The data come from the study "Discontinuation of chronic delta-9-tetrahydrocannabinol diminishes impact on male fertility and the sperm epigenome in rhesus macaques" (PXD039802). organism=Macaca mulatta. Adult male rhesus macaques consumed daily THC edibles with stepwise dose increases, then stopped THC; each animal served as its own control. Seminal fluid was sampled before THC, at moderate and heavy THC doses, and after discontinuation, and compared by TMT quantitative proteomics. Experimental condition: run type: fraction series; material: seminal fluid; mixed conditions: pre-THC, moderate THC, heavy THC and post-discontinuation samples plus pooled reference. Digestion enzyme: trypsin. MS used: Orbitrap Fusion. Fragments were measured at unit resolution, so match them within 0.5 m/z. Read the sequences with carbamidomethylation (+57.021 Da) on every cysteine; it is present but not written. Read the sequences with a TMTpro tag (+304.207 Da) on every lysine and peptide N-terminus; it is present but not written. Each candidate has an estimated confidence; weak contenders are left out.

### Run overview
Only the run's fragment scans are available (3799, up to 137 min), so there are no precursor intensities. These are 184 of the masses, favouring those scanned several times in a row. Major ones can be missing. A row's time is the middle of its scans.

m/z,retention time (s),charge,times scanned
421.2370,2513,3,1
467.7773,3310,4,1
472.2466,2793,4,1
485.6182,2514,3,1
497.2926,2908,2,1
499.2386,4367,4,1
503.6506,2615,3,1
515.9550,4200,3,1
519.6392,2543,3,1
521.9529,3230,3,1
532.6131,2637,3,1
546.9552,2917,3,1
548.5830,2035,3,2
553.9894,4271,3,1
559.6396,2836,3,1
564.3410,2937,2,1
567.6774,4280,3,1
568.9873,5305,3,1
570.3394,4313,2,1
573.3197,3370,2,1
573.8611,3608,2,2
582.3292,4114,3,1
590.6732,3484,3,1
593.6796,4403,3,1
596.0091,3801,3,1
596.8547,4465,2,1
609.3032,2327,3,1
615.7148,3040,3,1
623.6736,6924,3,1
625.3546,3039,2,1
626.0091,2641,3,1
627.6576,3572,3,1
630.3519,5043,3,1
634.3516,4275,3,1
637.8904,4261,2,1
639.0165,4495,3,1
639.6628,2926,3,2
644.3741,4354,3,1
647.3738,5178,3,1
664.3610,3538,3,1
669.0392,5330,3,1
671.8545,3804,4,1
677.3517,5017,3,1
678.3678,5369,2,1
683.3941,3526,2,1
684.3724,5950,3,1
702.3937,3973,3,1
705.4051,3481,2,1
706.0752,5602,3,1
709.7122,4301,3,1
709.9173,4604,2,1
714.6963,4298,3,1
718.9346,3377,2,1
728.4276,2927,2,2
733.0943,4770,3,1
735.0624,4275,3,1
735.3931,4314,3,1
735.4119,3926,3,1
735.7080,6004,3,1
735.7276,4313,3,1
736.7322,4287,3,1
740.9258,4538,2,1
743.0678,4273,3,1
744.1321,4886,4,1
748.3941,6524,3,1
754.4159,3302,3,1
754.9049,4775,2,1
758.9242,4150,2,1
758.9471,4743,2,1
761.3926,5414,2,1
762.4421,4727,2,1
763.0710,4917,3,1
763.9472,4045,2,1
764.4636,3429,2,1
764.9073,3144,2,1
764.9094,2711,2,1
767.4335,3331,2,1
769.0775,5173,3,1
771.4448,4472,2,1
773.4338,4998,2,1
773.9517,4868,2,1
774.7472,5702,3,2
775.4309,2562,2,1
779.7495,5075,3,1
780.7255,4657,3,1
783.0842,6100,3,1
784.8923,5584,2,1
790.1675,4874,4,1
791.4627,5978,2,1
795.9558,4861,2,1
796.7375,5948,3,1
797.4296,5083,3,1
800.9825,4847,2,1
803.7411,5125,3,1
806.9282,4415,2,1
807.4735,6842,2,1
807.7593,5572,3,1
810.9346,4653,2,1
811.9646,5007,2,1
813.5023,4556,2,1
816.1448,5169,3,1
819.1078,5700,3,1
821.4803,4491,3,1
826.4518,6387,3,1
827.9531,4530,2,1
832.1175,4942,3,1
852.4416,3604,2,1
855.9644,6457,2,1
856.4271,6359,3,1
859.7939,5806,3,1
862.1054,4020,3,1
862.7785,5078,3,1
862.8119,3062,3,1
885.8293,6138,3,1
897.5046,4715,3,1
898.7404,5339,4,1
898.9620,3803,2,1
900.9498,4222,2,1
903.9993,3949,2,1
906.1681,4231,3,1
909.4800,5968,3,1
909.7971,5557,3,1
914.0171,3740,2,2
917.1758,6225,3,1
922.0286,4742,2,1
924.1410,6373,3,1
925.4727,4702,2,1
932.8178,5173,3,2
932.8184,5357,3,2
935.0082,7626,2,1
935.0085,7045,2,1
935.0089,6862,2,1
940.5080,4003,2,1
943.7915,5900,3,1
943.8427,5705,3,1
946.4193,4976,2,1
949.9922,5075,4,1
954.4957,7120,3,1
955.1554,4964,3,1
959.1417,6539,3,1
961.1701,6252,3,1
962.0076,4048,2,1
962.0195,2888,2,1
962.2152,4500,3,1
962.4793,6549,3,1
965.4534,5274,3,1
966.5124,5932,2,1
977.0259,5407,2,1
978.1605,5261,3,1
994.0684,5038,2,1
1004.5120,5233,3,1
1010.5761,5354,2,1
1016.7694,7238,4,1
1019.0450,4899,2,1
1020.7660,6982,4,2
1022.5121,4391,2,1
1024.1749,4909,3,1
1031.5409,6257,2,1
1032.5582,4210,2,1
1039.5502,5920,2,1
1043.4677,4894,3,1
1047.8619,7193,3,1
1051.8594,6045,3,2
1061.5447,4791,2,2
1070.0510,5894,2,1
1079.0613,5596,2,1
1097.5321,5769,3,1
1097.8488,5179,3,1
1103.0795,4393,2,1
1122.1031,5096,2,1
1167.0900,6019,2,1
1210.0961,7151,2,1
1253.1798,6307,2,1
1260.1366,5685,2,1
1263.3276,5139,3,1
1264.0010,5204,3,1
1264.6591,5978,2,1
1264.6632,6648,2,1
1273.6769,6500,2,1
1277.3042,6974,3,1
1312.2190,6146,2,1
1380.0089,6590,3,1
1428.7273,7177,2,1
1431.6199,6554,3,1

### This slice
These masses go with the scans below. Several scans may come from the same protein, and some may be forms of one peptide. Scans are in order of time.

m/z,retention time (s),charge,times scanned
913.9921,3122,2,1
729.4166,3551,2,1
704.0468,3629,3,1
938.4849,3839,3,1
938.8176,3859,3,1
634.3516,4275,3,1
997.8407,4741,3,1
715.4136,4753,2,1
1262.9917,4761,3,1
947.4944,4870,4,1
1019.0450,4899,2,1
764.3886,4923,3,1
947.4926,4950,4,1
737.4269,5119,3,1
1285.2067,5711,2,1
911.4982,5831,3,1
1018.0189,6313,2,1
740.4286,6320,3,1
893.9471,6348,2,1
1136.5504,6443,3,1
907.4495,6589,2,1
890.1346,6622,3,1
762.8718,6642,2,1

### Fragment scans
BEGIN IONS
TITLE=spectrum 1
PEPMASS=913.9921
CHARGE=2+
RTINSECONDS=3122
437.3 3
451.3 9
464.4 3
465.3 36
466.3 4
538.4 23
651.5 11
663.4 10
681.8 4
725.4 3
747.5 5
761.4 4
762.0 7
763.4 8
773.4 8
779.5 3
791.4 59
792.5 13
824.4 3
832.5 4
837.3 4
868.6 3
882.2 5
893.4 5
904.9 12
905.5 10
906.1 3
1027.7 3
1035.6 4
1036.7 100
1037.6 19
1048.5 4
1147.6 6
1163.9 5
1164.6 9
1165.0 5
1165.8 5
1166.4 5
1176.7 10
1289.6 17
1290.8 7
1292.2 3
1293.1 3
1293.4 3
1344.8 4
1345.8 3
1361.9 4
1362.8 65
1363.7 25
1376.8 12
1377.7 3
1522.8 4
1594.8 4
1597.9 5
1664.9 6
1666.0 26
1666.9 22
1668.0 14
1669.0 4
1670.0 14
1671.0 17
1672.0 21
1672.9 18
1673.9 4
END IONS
Candidate peptides:
1. CPTQPCQLSK: 99%
What each peak is: 451.3 y1, 538.4 y2, 651.5 y3, 779.5 y4, 1036.7 y6, 1164.6 y7, 1362.8 y9, 681.8 y9++, 465.3 b1, 663.4 b3, 791.4 b4, 1048.5 b6, 1176.7 b7, 1289.6 b8, 1376.8 b9, 1147.6 y7-NH3, 1344.8 y9-H2O, 773.4 b4-H2O, 437.3 a1, 763.4 a4, 904.9 precursor-H2O++, 466.3 b1 iso1, 792.5 b4 iso1, 1037.6 y6 iso1, 1290.8 b8 iso1, 1363.7 y9 iso1, 1377.7 b9 iso1

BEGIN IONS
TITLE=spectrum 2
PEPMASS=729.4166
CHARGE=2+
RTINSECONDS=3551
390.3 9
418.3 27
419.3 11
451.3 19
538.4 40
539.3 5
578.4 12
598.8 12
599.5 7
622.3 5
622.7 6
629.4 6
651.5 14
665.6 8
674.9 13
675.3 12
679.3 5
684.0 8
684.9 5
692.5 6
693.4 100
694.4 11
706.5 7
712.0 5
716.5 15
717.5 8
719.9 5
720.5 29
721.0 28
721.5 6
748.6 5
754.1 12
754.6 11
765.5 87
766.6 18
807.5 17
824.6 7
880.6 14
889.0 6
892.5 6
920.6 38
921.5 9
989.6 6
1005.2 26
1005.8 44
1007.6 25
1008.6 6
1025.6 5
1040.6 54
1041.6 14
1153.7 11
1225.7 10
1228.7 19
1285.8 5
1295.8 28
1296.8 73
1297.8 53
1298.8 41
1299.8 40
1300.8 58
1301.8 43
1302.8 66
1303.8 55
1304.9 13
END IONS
Candidate peptides:
1. LCDNLSK: 99%
What each peak is: 451.3 y1, 538.4 y2, 651.5 y3, 765.5 y4, 880.6 y5, 1040.6 y6, 418.3 b1, 578.4 b2, 693.4 b3, 807.5 b4, 920.6 b5, 1007.6 b6, 748.6 y4-NH3, 675.3 b3-H2O, 989.6 b6-H2O, 390.3 a1, 892.5 a5, 720.5 precursor-H2O++, 419.3 b1 iso1, 539.3 y2 iso1, 694.4 b3 iso1, 766.6 y4 iso1, 921.5 b5 iso1, 1008.6 b6 iso1, 1041.6 y6 iso1

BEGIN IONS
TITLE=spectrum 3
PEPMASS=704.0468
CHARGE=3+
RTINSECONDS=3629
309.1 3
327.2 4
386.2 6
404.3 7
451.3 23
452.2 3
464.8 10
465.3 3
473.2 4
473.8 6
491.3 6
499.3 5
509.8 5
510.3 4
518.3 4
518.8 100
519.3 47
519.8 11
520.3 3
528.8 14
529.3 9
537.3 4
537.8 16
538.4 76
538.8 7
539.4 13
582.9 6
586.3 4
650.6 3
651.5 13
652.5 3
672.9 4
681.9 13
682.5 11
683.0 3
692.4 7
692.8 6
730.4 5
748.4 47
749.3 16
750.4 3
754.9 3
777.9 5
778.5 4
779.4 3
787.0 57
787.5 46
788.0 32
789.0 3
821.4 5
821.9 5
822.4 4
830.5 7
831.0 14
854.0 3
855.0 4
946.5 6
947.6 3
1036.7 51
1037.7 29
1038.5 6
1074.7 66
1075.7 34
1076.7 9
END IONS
Against scan 1, this peptide measures about 283.15 Da heavier. Recurring here: scan 1's y1, y2, y3, y6 and y9++. Shifted by that mass: scan 1's b1 to 748.4 (b4 here), b3 to 946.5 (b6 here), b4 to 1074.7 (b7 here).
Candidate peptides:
1. VSPCPTQPCQLSK: 99%
What each peak is: 451.3 y1, 538.4 y2, 651.5 y3, 1036.7 y6, 518.8 y6++, 582.9 y7++, 681.9 y9++, 854.0 y12++, 404.3 b1, 491.3 b2, 748.4 b4, 946.5 b6, 473.8 b6++, 1074.7 b7, 537.8 b7++, 586.3 b8++, 787.0 b11++, 830.5 b12++, 464.8 b6-H2O++, 528.8 b7-H2O++, 452.2 y1 iso1, 652.5 y3 iso1, 749.3 b4 iso1, 947.6 b6 iso1, 1037.7 y6 iso1, 1075.7 b7 iso1

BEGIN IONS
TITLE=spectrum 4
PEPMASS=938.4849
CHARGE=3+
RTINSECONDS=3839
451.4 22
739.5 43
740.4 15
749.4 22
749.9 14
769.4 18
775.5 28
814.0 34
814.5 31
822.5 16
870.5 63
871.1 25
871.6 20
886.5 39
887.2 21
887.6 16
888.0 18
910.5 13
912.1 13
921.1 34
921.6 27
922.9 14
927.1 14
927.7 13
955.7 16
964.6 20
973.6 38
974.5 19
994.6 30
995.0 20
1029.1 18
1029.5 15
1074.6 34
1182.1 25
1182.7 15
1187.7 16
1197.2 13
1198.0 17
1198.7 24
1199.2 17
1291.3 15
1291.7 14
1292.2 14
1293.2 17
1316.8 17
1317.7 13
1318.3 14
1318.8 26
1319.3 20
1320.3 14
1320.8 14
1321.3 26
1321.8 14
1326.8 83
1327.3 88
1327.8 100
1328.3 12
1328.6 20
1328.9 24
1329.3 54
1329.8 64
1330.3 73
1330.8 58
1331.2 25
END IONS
Candidate peptides:
1. NNCEKNEELTSFCQK: 99%
What each peak is: 451.4 y1, 739.5 y3, 886.5 y4, 973.6 y5, 1074.6 y6, 1187.7 y7, 1316.8 y8, 822.5 b4, 749.4 b7++, 814.0 b8++, 870.5 b9++, 921.1 b10++, 964.6 b11++, 1182.1 b14++, 955.7 b11-H2O++ or y5-H2O, 740.4 y3 iso1, 974.5 y5 iso1, 1317.7 y8 iso1

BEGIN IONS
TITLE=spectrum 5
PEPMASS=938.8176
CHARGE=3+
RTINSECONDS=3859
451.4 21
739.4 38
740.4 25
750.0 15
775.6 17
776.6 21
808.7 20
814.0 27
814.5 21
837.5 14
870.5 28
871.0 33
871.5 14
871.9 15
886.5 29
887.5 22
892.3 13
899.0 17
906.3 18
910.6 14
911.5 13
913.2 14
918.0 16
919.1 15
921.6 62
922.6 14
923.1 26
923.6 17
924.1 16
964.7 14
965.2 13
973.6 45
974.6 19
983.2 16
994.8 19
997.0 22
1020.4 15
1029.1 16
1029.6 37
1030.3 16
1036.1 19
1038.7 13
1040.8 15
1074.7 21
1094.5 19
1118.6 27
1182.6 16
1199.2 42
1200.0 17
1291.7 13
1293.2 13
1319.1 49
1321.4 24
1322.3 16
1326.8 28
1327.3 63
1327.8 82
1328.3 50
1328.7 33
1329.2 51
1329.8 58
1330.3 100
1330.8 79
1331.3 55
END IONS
Candidate peptides:
1. NNCEKN(+0.98)EELTSFCQK: 40%
2. N(+0.98)NCEKNEELTSFCQK: 20%
3. NN(+0.98)CEKNEELTSFCQK: 20%
Too few site-determining ions to place the modification firmly.
What each peak is (best match): 451.4 y1, 739.4 y3, 886.5 y4, 973.6 y5, 1074.7 y6, 997.0 y11++, 750.0 b7++, 814.5 b8++, 871.0 b9++, 921.6 b10++, 965.2 b11++, 1038.7 b12++, 1118.6 b13++, 1182.6 b14++, 1029.6 b12-H2O++, 974.6 y5 iso1

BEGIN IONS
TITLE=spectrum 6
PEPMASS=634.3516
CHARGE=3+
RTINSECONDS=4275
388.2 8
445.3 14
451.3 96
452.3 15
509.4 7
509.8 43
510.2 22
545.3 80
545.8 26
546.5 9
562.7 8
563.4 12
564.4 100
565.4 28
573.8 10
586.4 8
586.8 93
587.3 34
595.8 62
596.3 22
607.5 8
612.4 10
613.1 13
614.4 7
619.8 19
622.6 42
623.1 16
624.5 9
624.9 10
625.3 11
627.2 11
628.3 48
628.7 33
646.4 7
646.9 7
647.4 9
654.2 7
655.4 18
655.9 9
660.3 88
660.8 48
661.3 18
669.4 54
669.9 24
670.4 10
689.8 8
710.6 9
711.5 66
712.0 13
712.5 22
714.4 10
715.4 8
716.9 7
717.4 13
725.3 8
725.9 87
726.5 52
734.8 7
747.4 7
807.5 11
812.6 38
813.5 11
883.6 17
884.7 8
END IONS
Candidate peptides: no reliable match

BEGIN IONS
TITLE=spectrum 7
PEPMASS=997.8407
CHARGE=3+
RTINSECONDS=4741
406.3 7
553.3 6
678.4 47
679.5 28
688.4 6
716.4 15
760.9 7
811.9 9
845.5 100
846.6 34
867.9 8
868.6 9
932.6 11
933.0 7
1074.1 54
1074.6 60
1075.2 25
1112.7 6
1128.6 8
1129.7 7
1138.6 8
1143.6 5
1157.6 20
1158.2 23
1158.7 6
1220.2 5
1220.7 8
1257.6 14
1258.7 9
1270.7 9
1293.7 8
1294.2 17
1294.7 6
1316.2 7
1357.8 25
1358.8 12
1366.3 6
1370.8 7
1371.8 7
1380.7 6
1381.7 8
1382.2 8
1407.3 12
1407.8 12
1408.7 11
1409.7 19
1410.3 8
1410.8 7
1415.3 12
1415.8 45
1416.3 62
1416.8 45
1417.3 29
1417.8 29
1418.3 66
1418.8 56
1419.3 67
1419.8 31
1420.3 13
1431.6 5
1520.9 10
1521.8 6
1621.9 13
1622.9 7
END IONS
Candidate peptides:
1. TFYEPGEEITYSCKPGYVSR: 99%
What each peak is: 678.4 y6, 1270.7 y8, 1357.8 y9, 1520.9 y10, 760.9 y10++, 1621.9 y11, 811.9 y11++, 867.9 y12++, 1074.1 y16++, 1138.6 y17++, 1220.2 y18++, 1293.7 y19++, 406.3 b1, 553.3 b2, 716.4 b3, 845.5 b4, 1128.6 b7, 1257.6 b8, 1370.8 b9, 1157.6 b14++, 1316.2 b17++, 688.4 a3, 932.6 y13++ or b13-H2O++, 846.6 b4 iso1, 1258.7 b8 iso1, 1358.8 y9 iso1, 1371.8 b9 iso1, 1521.8 y10 iso1, 1622.9 y11 iso1

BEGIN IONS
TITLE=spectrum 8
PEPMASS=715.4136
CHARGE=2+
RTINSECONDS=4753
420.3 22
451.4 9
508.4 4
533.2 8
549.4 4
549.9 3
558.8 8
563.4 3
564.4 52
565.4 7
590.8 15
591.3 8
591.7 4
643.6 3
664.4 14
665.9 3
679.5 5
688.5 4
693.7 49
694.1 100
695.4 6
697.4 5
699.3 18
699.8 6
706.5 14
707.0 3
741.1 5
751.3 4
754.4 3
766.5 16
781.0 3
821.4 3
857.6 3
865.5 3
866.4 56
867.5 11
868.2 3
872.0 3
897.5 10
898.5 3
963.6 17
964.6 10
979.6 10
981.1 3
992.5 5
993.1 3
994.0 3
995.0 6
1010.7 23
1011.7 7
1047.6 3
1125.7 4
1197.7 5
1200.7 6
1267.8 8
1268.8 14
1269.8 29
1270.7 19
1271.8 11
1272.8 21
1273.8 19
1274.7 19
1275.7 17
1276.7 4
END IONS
Candidate peptides:
1. DLMSDLK: 99%
What each peak is: 451.4 y1, 564.4 y2, 679.5 y3, 766.5 y4, 897.5 y5, 1010.7 y6, 420.3 b1, 533.2 b2, 664.4 b3, 751.3 b4, 866.4 b5, 979.6 b6, 706.5 precursor-H2O++, 565.4 y2 iso1, 867.5 b5 iso1, 898.5 y5 iso1, 1011.7 y6 iso1

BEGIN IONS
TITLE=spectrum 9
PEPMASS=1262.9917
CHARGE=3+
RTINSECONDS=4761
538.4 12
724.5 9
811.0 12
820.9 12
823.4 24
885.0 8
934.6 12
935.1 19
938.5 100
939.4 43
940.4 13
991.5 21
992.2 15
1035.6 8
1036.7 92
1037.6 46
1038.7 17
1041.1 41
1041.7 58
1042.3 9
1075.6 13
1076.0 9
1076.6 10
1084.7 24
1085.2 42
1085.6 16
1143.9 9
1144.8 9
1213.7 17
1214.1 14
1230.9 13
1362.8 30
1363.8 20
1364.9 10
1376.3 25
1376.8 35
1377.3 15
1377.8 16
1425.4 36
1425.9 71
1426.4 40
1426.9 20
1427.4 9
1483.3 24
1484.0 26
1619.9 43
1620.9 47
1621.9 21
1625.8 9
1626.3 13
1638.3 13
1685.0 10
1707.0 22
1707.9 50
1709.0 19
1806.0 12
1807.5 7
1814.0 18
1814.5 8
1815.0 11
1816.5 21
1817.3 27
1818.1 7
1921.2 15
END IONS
Relative to scan 3, the neutral mass is about 1676.83 Da heavier. Shared peaks include scan 3's y2 and y6. Shifted by that mass, divided by the ion's charge: scan 3's b7++ to 1376.3 (b20++ here), b11++ to 1625.8 (b24++ here).
Candidate peptides:
1. DCGSVDGVIKEVNVSPCPTQPCQLSK: 99%
What each peak is: 538.4 y2, 1036.7 y6, 1362.8 y9, 1619.9 y11, 1707.0 y12, 1806.0 y13, 1425.4 y20++, 1483.3 y21++, 724.5 b4, 823.4 b5, 938.5 b6, 820.9 b10++, 885.0 b11++, 934.6 b12++, 991.5 b13++, 1041.1 b14++, 1084.7 b15++, 1376.3 b20++, 1625.8 b24++, 1075.6 b15-H2O++, 939.4 b6 iso1, 1037.6 y6 iso1, 1363.8 y9 iso1, 1620.9 y11 iso1

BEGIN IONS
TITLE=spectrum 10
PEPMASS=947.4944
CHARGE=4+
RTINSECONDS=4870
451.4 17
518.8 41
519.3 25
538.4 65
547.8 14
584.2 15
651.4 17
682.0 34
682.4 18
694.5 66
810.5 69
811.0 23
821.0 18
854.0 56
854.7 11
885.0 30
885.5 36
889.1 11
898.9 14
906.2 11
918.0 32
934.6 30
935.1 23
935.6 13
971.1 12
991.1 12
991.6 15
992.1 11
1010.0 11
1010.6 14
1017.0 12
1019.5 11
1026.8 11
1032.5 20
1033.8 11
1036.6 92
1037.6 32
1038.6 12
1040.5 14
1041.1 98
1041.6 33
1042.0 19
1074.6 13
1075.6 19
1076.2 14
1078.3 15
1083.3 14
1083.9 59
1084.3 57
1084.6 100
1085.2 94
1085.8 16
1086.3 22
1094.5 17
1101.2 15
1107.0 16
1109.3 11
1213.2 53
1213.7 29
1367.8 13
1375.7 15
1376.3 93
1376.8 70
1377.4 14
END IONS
Same neutral mass as scan 9, in a different charge state, but 2 min later. Shared peaks include that scan's b11++, b12++, b13++, b14++, b15++, b20++, y2 and y6.
Candidate peptides:
1. DCGSVDGVIKEVNVSPCPTQPCQLSK: 90%
What each peak is: 451.4 y1, 538.4 y2, 651.4 y3, 1036.6 y6, 518.8 y6++, 682.0 y9++, 810.5 y11++, 854.0 y12++, 1010.0 y15++, 1074.6 y16++, 1094.5 b8, 885.0 b11++, 934.6 b12++, 991.6 b13++, 1041.1 b14++, 1084.6 b15++, 1213.2 b17++, 1376.3 b20++, 1019.5 y6-NH3, 1037.6 y6 iso1

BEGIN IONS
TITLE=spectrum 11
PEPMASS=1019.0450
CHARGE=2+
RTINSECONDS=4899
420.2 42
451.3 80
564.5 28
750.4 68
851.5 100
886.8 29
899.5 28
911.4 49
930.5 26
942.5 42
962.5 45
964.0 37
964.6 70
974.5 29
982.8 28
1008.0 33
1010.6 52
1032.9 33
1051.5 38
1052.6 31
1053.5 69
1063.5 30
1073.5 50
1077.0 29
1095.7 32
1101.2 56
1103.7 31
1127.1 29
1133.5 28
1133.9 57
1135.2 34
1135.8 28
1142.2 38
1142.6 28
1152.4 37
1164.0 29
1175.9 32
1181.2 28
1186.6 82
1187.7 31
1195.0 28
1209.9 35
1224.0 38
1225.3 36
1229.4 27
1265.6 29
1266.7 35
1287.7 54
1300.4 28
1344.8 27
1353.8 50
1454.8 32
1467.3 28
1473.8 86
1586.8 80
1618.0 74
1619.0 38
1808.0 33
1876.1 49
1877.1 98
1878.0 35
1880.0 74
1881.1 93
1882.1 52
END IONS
Candidate peptides:
1. DYTSGNMLTGELK: 99%
What each peak is: 451.3 y1, 564.5 y2, 750.4 y4, 851.5 y5, 964.6 y6, 1095.7 y7, 1209.9 y8, 1266.7 y9, 1353.8 y10, 1454.8 y11, 1618.0 y12, 420.2 b1, 942.5 b6, 1073.5 b7, 1186.6 b8, 1287.7 b9, 1344.8 b10, 1473.8 b11, 1586.8 b12, 1187.7 b8 iso1, 1619.0 y12 iso1

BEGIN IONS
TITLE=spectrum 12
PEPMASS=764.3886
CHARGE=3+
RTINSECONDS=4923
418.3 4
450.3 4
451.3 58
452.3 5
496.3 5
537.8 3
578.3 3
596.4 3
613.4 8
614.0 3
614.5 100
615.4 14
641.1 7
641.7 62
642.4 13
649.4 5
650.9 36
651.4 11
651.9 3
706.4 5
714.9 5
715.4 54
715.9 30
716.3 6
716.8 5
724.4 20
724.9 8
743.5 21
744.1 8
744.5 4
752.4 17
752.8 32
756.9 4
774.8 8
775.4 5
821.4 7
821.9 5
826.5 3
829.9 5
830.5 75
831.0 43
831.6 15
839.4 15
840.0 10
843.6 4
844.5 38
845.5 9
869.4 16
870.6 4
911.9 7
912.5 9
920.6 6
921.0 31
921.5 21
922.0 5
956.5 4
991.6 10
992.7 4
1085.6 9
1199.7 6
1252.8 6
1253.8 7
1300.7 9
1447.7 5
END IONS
Candidate peptides:
1. LCAGYSENTFTEYK: 99%
What each peak is: 451.3 y1, 614.5 y2, 743.5 y3, 844.5 y4, 991.6 y5, 496.3 y5++, 821.9 y11++, 418.3 b1, 578.3 b2, 649.4 b3, 706.4 b4, 869.4 b5, 956.5 b6, 1085.6 b7, 1199.7 b8, 1300.7 b9, 650.9 b9++, 1447.7 b10, 724.4 b10++, 774.8 b11++, 839.4 b12++, 921.0 b13++, 596.4 y2-H2O, 826.5 y4-H2O, 641.7 b9-H2O++, 715.4 b10-H2O++, 830.5 b12-H2O++, 911.9 b13-H2O++, 452.3 y1 iso1, 615.4 y2 iso1, 845.5 y4 iso1, 870.6 b5 iso1, 992.7 y5 iso1

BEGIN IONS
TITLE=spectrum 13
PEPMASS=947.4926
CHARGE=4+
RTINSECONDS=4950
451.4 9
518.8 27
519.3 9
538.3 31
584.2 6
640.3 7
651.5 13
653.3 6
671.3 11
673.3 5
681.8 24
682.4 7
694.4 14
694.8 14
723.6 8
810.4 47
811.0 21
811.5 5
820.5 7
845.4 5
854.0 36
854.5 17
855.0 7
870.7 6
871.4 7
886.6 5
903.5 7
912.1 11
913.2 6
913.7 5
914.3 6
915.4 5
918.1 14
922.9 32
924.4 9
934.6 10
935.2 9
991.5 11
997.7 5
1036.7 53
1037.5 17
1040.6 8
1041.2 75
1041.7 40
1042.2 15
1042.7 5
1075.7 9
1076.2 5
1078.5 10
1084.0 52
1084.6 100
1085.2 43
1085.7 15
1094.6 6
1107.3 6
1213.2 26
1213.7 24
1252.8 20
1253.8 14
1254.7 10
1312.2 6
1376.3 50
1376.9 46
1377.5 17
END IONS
The same precursor as scan 10. Recurring here: that scan's y1, y2, y3, y6, y6++, y9++, y11++ and y12++.
Candidate peptides:
1. DCGSVDGVIKEVNVSPCPTQPCQLSK: 90%
What each peak is: 451.4 y1, 538.3 y2, 651.5 y3, 1036.7 y6, 518.8 y6++, 681.8 y9++, 810.4 y11++, 854.0 y12++, 903.5 y13++, 1094.6 b8, 820.5 b10++, 934.6 b12++, 991.5 b13++, 1041.2 b14++, 1084.6 b15++, 1213.2 b17++, 1312.2 b19++, 1376.3 b20++, 1075.7 b15-H2O++, 1252.8 b18-H2O++, 1037.5 y6 iso1

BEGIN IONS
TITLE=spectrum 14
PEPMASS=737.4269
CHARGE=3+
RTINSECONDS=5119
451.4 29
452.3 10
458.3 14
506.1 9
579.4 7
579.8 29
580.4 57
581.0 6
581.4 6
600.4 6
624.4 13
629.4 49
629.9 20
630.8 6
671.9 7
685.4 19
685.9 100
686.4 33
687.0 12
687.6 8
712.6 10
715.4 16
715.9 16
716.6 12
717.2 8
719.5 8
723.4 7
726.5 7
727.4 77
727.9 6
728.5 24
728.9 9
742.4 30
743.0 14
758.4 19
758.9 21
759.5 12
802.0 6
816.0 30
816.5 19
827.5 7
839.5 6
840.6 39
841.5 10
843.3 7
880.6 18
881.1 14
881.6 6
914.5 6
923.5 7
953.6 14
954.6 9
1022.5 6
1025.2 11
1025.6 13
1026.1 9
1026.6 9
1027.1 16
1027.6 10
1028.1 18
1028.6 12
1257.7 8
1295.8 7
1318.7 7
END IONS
Candidate peptides:
1. LRPEDNEVILFEK: 99%
What each peak is: 451.4 y1, 580.4 y2, 727.4 y3, 840.6 y4, 953.6 y5, 1295.8 y8, 458.3 b5++, 579.8 b7++, 1257.7 b8, 629.4 b8++, 685.9 b9++, 742.4 b10++, 816.0 b11++, 880.6 b12++, 452.3 y1 iso1, 841.5 y4 iso1, 954.6 y5 iso1

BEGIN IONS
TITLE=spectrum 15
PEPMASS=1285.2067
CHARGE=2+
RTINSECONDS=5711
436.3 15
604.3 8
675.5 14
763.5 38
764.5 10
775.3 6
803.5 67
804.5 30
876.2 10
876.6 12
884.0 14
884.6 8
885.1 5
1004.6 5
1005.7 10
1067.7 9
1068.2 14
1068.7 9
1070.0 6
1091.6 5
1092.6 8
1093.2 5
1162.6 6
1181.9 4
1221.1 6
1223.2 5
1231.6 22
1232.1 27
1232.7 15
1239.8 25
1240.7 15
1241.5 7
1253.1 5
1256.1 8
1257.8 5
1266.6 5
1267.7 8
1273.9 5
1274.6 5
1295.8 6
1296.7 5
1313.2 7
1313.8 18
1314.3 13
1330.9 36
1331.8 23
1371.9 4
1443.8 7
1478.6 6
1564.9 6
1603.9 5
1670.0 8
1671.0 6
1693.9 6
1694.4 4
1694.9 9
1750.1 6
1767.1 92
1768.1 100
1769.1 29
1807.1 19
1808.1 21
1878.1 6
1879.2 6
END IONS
Candidate peptides:
1. MPAAQPPELPEVELPTNK: 99%
What each peak is: 763.5 y4, 876.6 y5, 1005.7 y6, 1330.9 y9, 1443.8 y10, 1670.0 y12, 1767.1 y13, 884.0 y13++, 1067.7 y17++, 436.3 b1, 604.3 b3, 675.5 b4, 803.5 b5, 1239.8 b9, 1564.9 b12, 1693.9 b13, 1807.1 b14, 1313.8 y9-NH3, 1750.1 y13-NH3, 1878.1 y14-NH3, 764.5 y4 iso1, 804.5 b5 iso1, 1240.7 b9 iso1, 1331.8 y9 iso1, 1671.0 y12 iso1, 1768.1 y13 iso1, 1808.1 b14 iso1, 1879.2 y14-NH3 iso1

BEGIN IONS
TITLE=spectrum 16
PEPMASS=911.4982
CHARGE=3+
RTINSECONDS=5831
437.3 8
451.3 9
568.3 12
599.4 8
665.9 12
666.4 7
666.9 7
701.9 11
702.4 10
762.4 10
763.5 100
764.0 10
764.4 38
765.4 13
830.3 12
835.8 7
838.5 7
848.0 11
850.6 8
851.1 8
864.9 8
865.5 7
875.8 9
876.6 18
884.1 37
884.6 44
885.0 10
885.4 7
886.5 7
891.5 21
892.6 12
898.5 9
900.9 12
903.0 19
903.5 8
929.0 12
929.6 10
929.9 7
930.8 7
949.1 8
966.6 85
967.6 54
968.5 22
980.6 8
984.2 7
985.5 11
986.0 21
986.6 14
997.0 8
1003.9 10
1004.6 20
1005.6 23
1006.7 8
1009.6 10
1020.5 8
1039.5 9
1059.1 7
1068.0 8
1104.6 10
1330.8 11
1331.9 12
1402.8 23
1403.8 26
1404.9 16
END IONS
Compared with scan 15, this peptide measures about 163.07 Da heavier. Recurring here: that scan's y4, y5, y6, y9 and y13++. Shifted by that mass: scan 15's b1 to 599.4 (b2 here), b4 to 838.5 (b5 here), b5 to 966.6 (b6 here), b9 to 1402.8 (b10 here).
Candidate peptides:
1. FM(+15.99)PAAQPPELPEVELPTNK: 99%
What each peak is: 451.3 y1, 763.5 y4, 876.6 y5, 1005.6 y6, 1104.6 y7, 1330.8 y9, 665.9 y9++, 835.8 y12++, 884.1 y13++, 599.4 b2, 838.5 b5, 966.6 b6, 1402.8 b10, 701.9 b10++, 929.0 b14++, 985.5 b15++, 967.6 b6 iso1, 1006.7 y6 iso1, 1403.8 b10 iso1

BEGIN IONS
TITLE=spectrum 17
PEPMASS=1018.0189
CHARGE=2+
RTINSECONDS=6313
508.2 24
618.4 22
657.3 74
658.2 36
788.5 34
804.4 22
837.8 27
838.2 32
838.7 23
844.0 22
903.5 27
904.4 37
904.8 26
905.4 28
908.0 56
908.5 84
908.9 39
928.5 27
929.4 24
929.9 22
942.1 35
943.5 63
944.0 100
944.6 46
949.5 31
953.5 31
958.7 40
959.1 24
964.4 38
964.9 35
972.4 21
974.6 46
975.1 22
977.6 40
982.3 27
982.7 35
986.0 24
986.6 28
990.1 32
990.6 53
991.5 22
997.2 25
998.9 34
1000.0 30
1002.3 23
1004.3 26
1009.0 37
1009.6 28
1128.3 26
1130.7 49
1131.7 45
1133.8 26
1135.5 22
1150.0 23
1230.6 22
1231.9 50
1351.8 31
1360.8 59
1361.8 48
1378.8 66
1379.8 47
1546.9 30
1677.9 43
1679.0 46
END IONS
Candidate peptides:
1. ALEGLGEGVTFPAMHAM: 99%
What each peak is: 657.3 y6, 804.4 y7, 905.4 y8, 618.4 b3, 788.5 b5, 974.6 b7, 1130.7 b9, 1231.9 b10, 1378.8 b11, 1546.9 b13, 1677.9 b14, 943.5 b16++, 986.6 y9-H2O, 1360.8 y13 or b11-H2O, 1009.0 precursor-H2O++, 658.2 y6 iso1, 1131.7 b9 iso1, 1379.8 b11 iso1, 1679.0 b14 iso1

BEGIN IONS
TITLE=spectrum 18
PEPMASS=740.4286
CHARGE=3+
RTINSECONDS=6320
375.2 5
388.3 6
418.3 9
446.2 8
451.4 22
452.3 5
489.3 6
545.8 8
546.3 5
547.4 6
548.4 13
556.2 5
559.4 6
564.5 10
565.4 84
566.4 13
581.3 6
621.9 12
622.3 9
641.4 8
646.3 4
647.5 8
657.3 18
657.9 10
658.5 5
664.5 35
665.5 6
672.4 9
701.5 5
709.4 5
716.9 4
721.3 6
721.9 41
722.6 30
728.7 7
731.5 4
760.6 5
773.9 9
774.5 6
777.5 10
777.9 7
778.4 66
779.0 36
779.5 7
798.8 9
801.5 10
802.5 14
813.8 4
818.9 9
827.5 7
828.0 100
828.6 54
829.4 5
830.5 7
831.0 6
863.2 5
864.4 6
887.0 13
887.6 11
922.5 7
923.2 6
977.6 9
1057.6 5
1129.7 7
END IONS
Candidate peptides:
1. LPDATPTELAELVNK: 99%
What each peak is: 451.4 y1, 565.4 y2, 664.5 y3, 777.5 y4, 977.6 y6, 545.8 y7++, 709.4 y10++, 418.3 b1, 701.5 b4, 802.5 b5, 1129.7 b8, 621.9 b9++, 657.3 b10++, 721.9 b11++, 778.4 b12++, 828.0 b13++, 547.4 y2-H2O, 548.4 y2-NH3, 818.9 b13-H2O++, 774.5 a5, 452.3 y1 iso1, 566.4 y2 iso1, 665.5 y3 iso1

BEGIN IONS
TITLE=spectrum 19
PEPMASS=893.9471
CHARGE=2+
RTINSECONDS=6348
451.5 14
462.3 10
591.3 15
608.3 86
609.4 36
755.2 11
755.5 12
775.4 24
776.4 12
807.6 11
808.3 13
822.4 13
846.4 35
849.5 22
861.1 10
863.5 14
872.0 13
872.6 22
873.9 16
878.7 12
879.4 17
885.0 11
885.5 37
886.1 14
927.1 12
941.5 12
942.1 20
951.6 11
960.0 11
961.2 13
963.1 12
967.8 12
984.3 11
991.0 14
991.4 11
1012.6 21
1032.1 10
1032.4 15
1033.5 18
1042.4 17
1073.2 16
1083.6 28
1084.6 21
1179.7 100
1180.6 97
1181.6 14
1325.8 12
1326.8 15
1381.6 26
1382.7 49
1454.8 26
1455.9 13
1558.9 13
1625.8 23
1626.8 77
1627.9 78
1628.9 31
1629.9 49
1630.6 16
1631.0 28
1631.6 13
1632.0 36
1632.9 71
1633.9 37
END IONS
Candidate peptides:
1. TSDFWAALEEASR: 99%
What each peak is: 462.3 y4, 591.3 y5, 775.4 y7, 846.4 y8, 1032.4 y9, 1179.7 y10, 1381.6 y12, 608.3 b3, 755.5 b4, 941.5 b5, 1012.6 b6, 1083.6 b7, 1325.8 b9, 1454.8 b10, 885.0 precursor-H2O++, 609.4 b3 iso1, 776.4 y7 iso1, 1084.6 b7 iso1, 1455.9 b10 iso1

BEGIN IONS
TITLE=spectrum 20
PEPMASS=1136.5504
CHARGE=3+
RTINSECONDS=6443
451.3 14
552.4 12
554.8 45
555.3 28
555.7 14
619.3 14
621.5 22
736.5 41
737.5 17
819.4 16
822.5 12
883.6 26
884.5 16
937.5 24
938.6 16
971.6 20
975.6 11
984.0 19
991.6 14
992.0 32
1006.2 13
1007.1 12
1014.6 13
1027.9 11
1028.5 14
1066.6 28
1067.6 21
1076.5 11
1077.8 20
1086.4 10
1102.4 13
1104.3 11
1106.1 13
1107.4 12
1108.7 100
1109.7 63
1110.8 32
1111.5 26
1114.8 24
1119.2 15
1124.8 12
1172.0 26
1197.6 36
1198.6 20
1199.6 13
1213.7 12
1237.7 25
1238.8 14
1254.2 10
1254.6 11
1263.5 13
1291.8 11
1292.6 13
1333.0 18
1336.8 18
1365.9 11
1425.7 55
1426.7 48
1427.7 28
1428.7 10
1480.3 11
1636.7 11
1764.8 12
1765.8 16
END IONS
Candidate peptides:
1. NMNCIEMGGN(+0.98)PLENSGFEPGAFDGLK: 55%
2. NMNCIEMGGNPLEN(+0.98)SGFEPGAFDGLK: 15%
3. NMNCIEMGGNPLENSGFEPGAFDGLK as its M+1 isotope: 10%
What each peak is (best match): 451.3 y1, 621.5 y3, 736.5 y4, 883.6 y5, 1108.7 y8, 554.8 y8++, 1237.7 y9, 991.6 y16++, 1077.8 y18++, 1106.1 y19++, 1172.0 y20++, 1292.6 y22++, 937.5 b5, 1066.6 b6, 1197.6 b7, 1254.6 b8, 1636.7 b12, 1765.8 b13, 984.0 b15++, 1336.8 b22++, 1254.2 b21-H2O++, 737.5 y4 iso1, 884.5 y5 iso1, 938.6 b5 iso1, 1067.6 b6 iso1, 1109.7 y8 iso1, 1198.6 b7 iso1, 1238.8 y9 iso1

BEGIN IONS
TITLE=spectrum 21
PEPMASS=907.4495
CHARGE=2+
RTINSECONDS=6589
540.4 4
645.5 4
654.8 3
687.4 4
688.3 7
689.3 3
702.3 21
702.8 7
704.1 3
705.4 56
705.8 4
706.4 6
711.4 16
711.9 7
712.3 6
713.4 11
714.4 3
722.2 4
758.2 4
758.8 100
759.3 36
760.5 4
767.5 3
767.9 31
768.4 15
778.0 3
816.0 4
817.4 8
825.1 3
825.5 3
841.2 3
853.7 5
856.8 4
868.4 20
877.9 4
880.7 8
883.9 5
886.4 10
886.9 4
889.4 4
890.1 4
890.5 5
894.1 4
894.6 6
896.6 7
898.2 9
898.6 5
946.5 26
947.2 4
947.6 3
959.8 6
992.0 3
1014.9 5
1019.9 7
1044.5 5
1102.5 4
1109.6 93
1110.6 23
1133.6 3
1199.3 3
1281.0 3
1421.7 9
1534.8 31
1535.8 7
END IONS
Candidate peptides:
1. YTTFEYPNTINF: 85%
What each peak is: 705.4 y6, 868.4 y7, 817.4 b4, 946.5 b5, 1109.6 b6, 1421.7 b9, 1534.8 b10, 687.4 y6-H2O, 688.3 y6-NH3, 898.2 precursor-H2O++, 689.3 y6-NH3 iso1, 1110.6 b6 iso1, 1535.8 b10 iso1

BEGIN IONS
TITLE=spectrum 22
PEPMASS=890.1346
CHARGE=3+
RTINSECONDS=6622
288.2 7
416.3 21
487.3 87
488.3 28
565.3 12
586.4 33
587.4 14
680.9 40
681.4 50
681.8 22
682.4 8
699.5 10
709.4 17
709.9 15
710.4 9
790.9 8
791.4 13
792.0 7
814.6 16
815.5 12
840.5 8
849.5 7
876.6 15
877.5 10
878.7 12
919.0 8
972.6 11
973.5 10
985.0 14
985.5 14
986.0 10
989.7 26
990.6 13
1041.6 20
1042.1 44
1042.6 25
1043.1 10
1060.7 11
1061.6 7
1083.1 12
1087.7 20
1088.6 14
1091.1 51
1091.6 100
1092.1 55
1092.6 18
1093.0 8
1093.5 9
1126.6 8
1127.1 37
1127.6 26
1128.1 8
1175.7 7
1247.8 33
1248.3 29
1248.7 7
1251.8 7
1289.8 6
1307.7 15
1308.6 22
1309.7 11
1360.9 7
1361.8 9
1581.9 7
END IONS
Candidate peptides:
1. M(+15.99)LPTIIADNAGYDSADLVAQLR as its M+1 isotope: 40%
2. M(+15.99)LPTIIADN(+0.98)AGYDSADLVAQLR: 25%
What each peak is (best match): 288.2 y2, 416.3 y3, 487.3 y4, 586.4 y5, 699.5 y6, 814.6 y7, 972.6 y9, 1087.7 y10, 1307.7 y12, 565.3 b2, 876.6 b5, 989.7 b6, 1060.7 b7, 1175.7 b8, 1289.8 b9, 1360.9 b10, 709.4 b11++, 791.4 b12++, 985.0 b16++, 1041.6 b17++, 1091.1 b18++, 1126.6 b19++, 1042.6 b7-H2O, 680.9 b10++ or y13-H2O++, 488.3 y4 iso1, 587.4 y5 iso1, 877.5 b5 iso1, 990.6 b6 iso1, 1061.6 b7 iso1, 1088.6 y10 iso1

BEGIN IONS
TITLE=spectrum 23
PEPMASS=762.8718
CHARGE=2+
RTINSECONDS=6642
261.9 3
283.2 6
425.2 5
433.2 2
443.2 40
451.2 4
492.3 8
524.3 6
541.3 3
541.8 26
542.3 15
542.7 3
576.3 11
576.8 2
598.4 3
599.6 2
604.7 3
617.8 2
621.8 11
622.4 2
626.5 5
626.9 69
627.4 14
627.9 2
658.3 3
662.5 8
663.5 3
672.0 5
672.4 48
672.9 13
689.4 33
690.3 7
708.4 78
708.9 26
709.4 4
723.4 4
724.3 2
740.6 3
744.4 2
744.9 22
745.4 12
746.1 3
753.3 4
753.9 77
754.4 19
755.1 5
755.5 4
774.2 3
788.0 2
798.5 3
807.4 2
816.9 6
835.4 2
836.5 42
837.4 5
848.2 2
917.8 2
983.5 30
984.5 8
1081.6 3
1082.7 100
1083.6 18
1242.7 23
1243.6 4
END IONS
Candidate peptides:
1. TAMDIFVCTY: 99%
What each peak is: 283.2 y2, 443.2 y3, 542.3 y4, 689.4 y5, 723.4 b4, 836.5 b5, 983.5 b6, 1082.7 b7, 1242.7 b8, 425.2 y3-H2O, 524.3 y4-H2O, 753.9 precursor-H2O++, 690.3 y5 iso1, 724.3 b4 iso1, 837.4 b5 iso1, 984.5 b6 iso1, 1083.6 b7 iso1, 1243.6 b8 iso1

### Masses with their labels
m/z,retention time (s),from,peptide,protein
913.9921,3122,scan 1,CPTQPCQLSK,NPC intracellular cholesterol transporter 2 (G7MYT1)
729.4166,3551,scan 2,LCDNLSK,Vitamin D-binding protein (F6WR51)
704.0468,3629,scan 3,VSPCPTQPCQLSK,NPC intracellular cholesterol transporter 2 (G7MYT1)
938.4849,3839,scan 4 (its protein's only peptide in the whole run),NNCEKNEELTSFCQK,Beta-defensin (F6QUH0) (rests on one peptide)
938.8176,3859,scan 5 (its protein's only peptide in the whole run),NNCEKN(+0.98)EELTSFCQK (site uncertain),Beta-defensin (F6QUH0) (rests on one peptide)
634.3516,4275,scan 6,unlabelled,-
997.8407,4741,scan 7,TFYEPGEEITYSCKPGYVSR,APOH
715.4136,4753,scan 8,DLMSDLK,ANXA6
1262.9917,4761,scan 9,DCGSVDGVIKEVNVSPCPTQPCQLSK,NPC intracellular cholesterol transporter 2 (G7MYT1)
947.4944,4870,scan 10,DCGSVDGVIKEVNVSPCPTQPCQLSK,NPC intracellular cholesterol transporter 2 (G7MYT1)
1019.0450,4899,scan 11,DYTSGNMLTGELK,WARS1
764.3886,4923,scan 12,LCAGYSENTFTEYK,Vitamin D-binding protein (F6WR51)
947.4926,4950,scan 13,DCGSVDGVIKEVNVSPCPTQPCQLSK,NPC intracellular cholesterol transporter 2 (G7MYT1)
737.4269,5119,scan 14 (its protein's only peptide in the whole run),LRPEDNEVILFEK,GLB1L3 (rests on one peptide)
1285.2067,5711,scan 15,MPAAQPPELPEVELPTNK,Vitamin D-binding protein (F6WR51)
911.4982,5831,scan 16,FM(+15.99)PAAQPPELPEVELPTNK,Vitamin D-binding protein (F6WR51)
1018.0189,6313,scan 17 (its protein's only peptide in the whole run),ALEGLGEGVTFPAMHAM,SLC17A5 (rests on one peptide)
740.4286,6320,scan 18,LPDATPTELAELVNK,Vitamin D-binding protein (F6WR51)
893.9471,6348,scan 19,TSDFWAALEEASR,ENPEP
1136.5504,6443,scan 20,NMNCIEMGGN(+0.98)PLENSGFEPGAFDGLK (uncertain),"BGN, if the peptide is right"
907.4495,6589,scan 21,YTTFEYPNTINF,APOH
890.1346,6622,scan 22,M(+15.99)LPTIIADNAGYDSADLVAQLR as its M+1 isotope (only a guess),"CCT2, if the peptide is right"
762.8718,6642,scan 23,TAMDIFVCTY,Vitamin D-binding protein (F6WR51)

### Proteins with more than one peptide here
- Scans 1, 3, 9, 10 and 13: 3 peptides of NPC intracellular cholesterol transporter 2 (EGK_18376, G7MYT1). These scans cover residues 26-51 of its 201 residues.
- Scans 2, 12, 15, 16, 18 and 23: 6 peptides of Vitamin D-binding protein (GC, F6WR51). These scans cover residues 301-307, 320-348, 422-435 and 446-460 of its 509 residues.
- Scans 7 and 21: 2 peptides of Beta-2-glycoprotein 1 (APOH, F6UM69). These scans cover residues 66-85 and 124-135 of its 371 residues.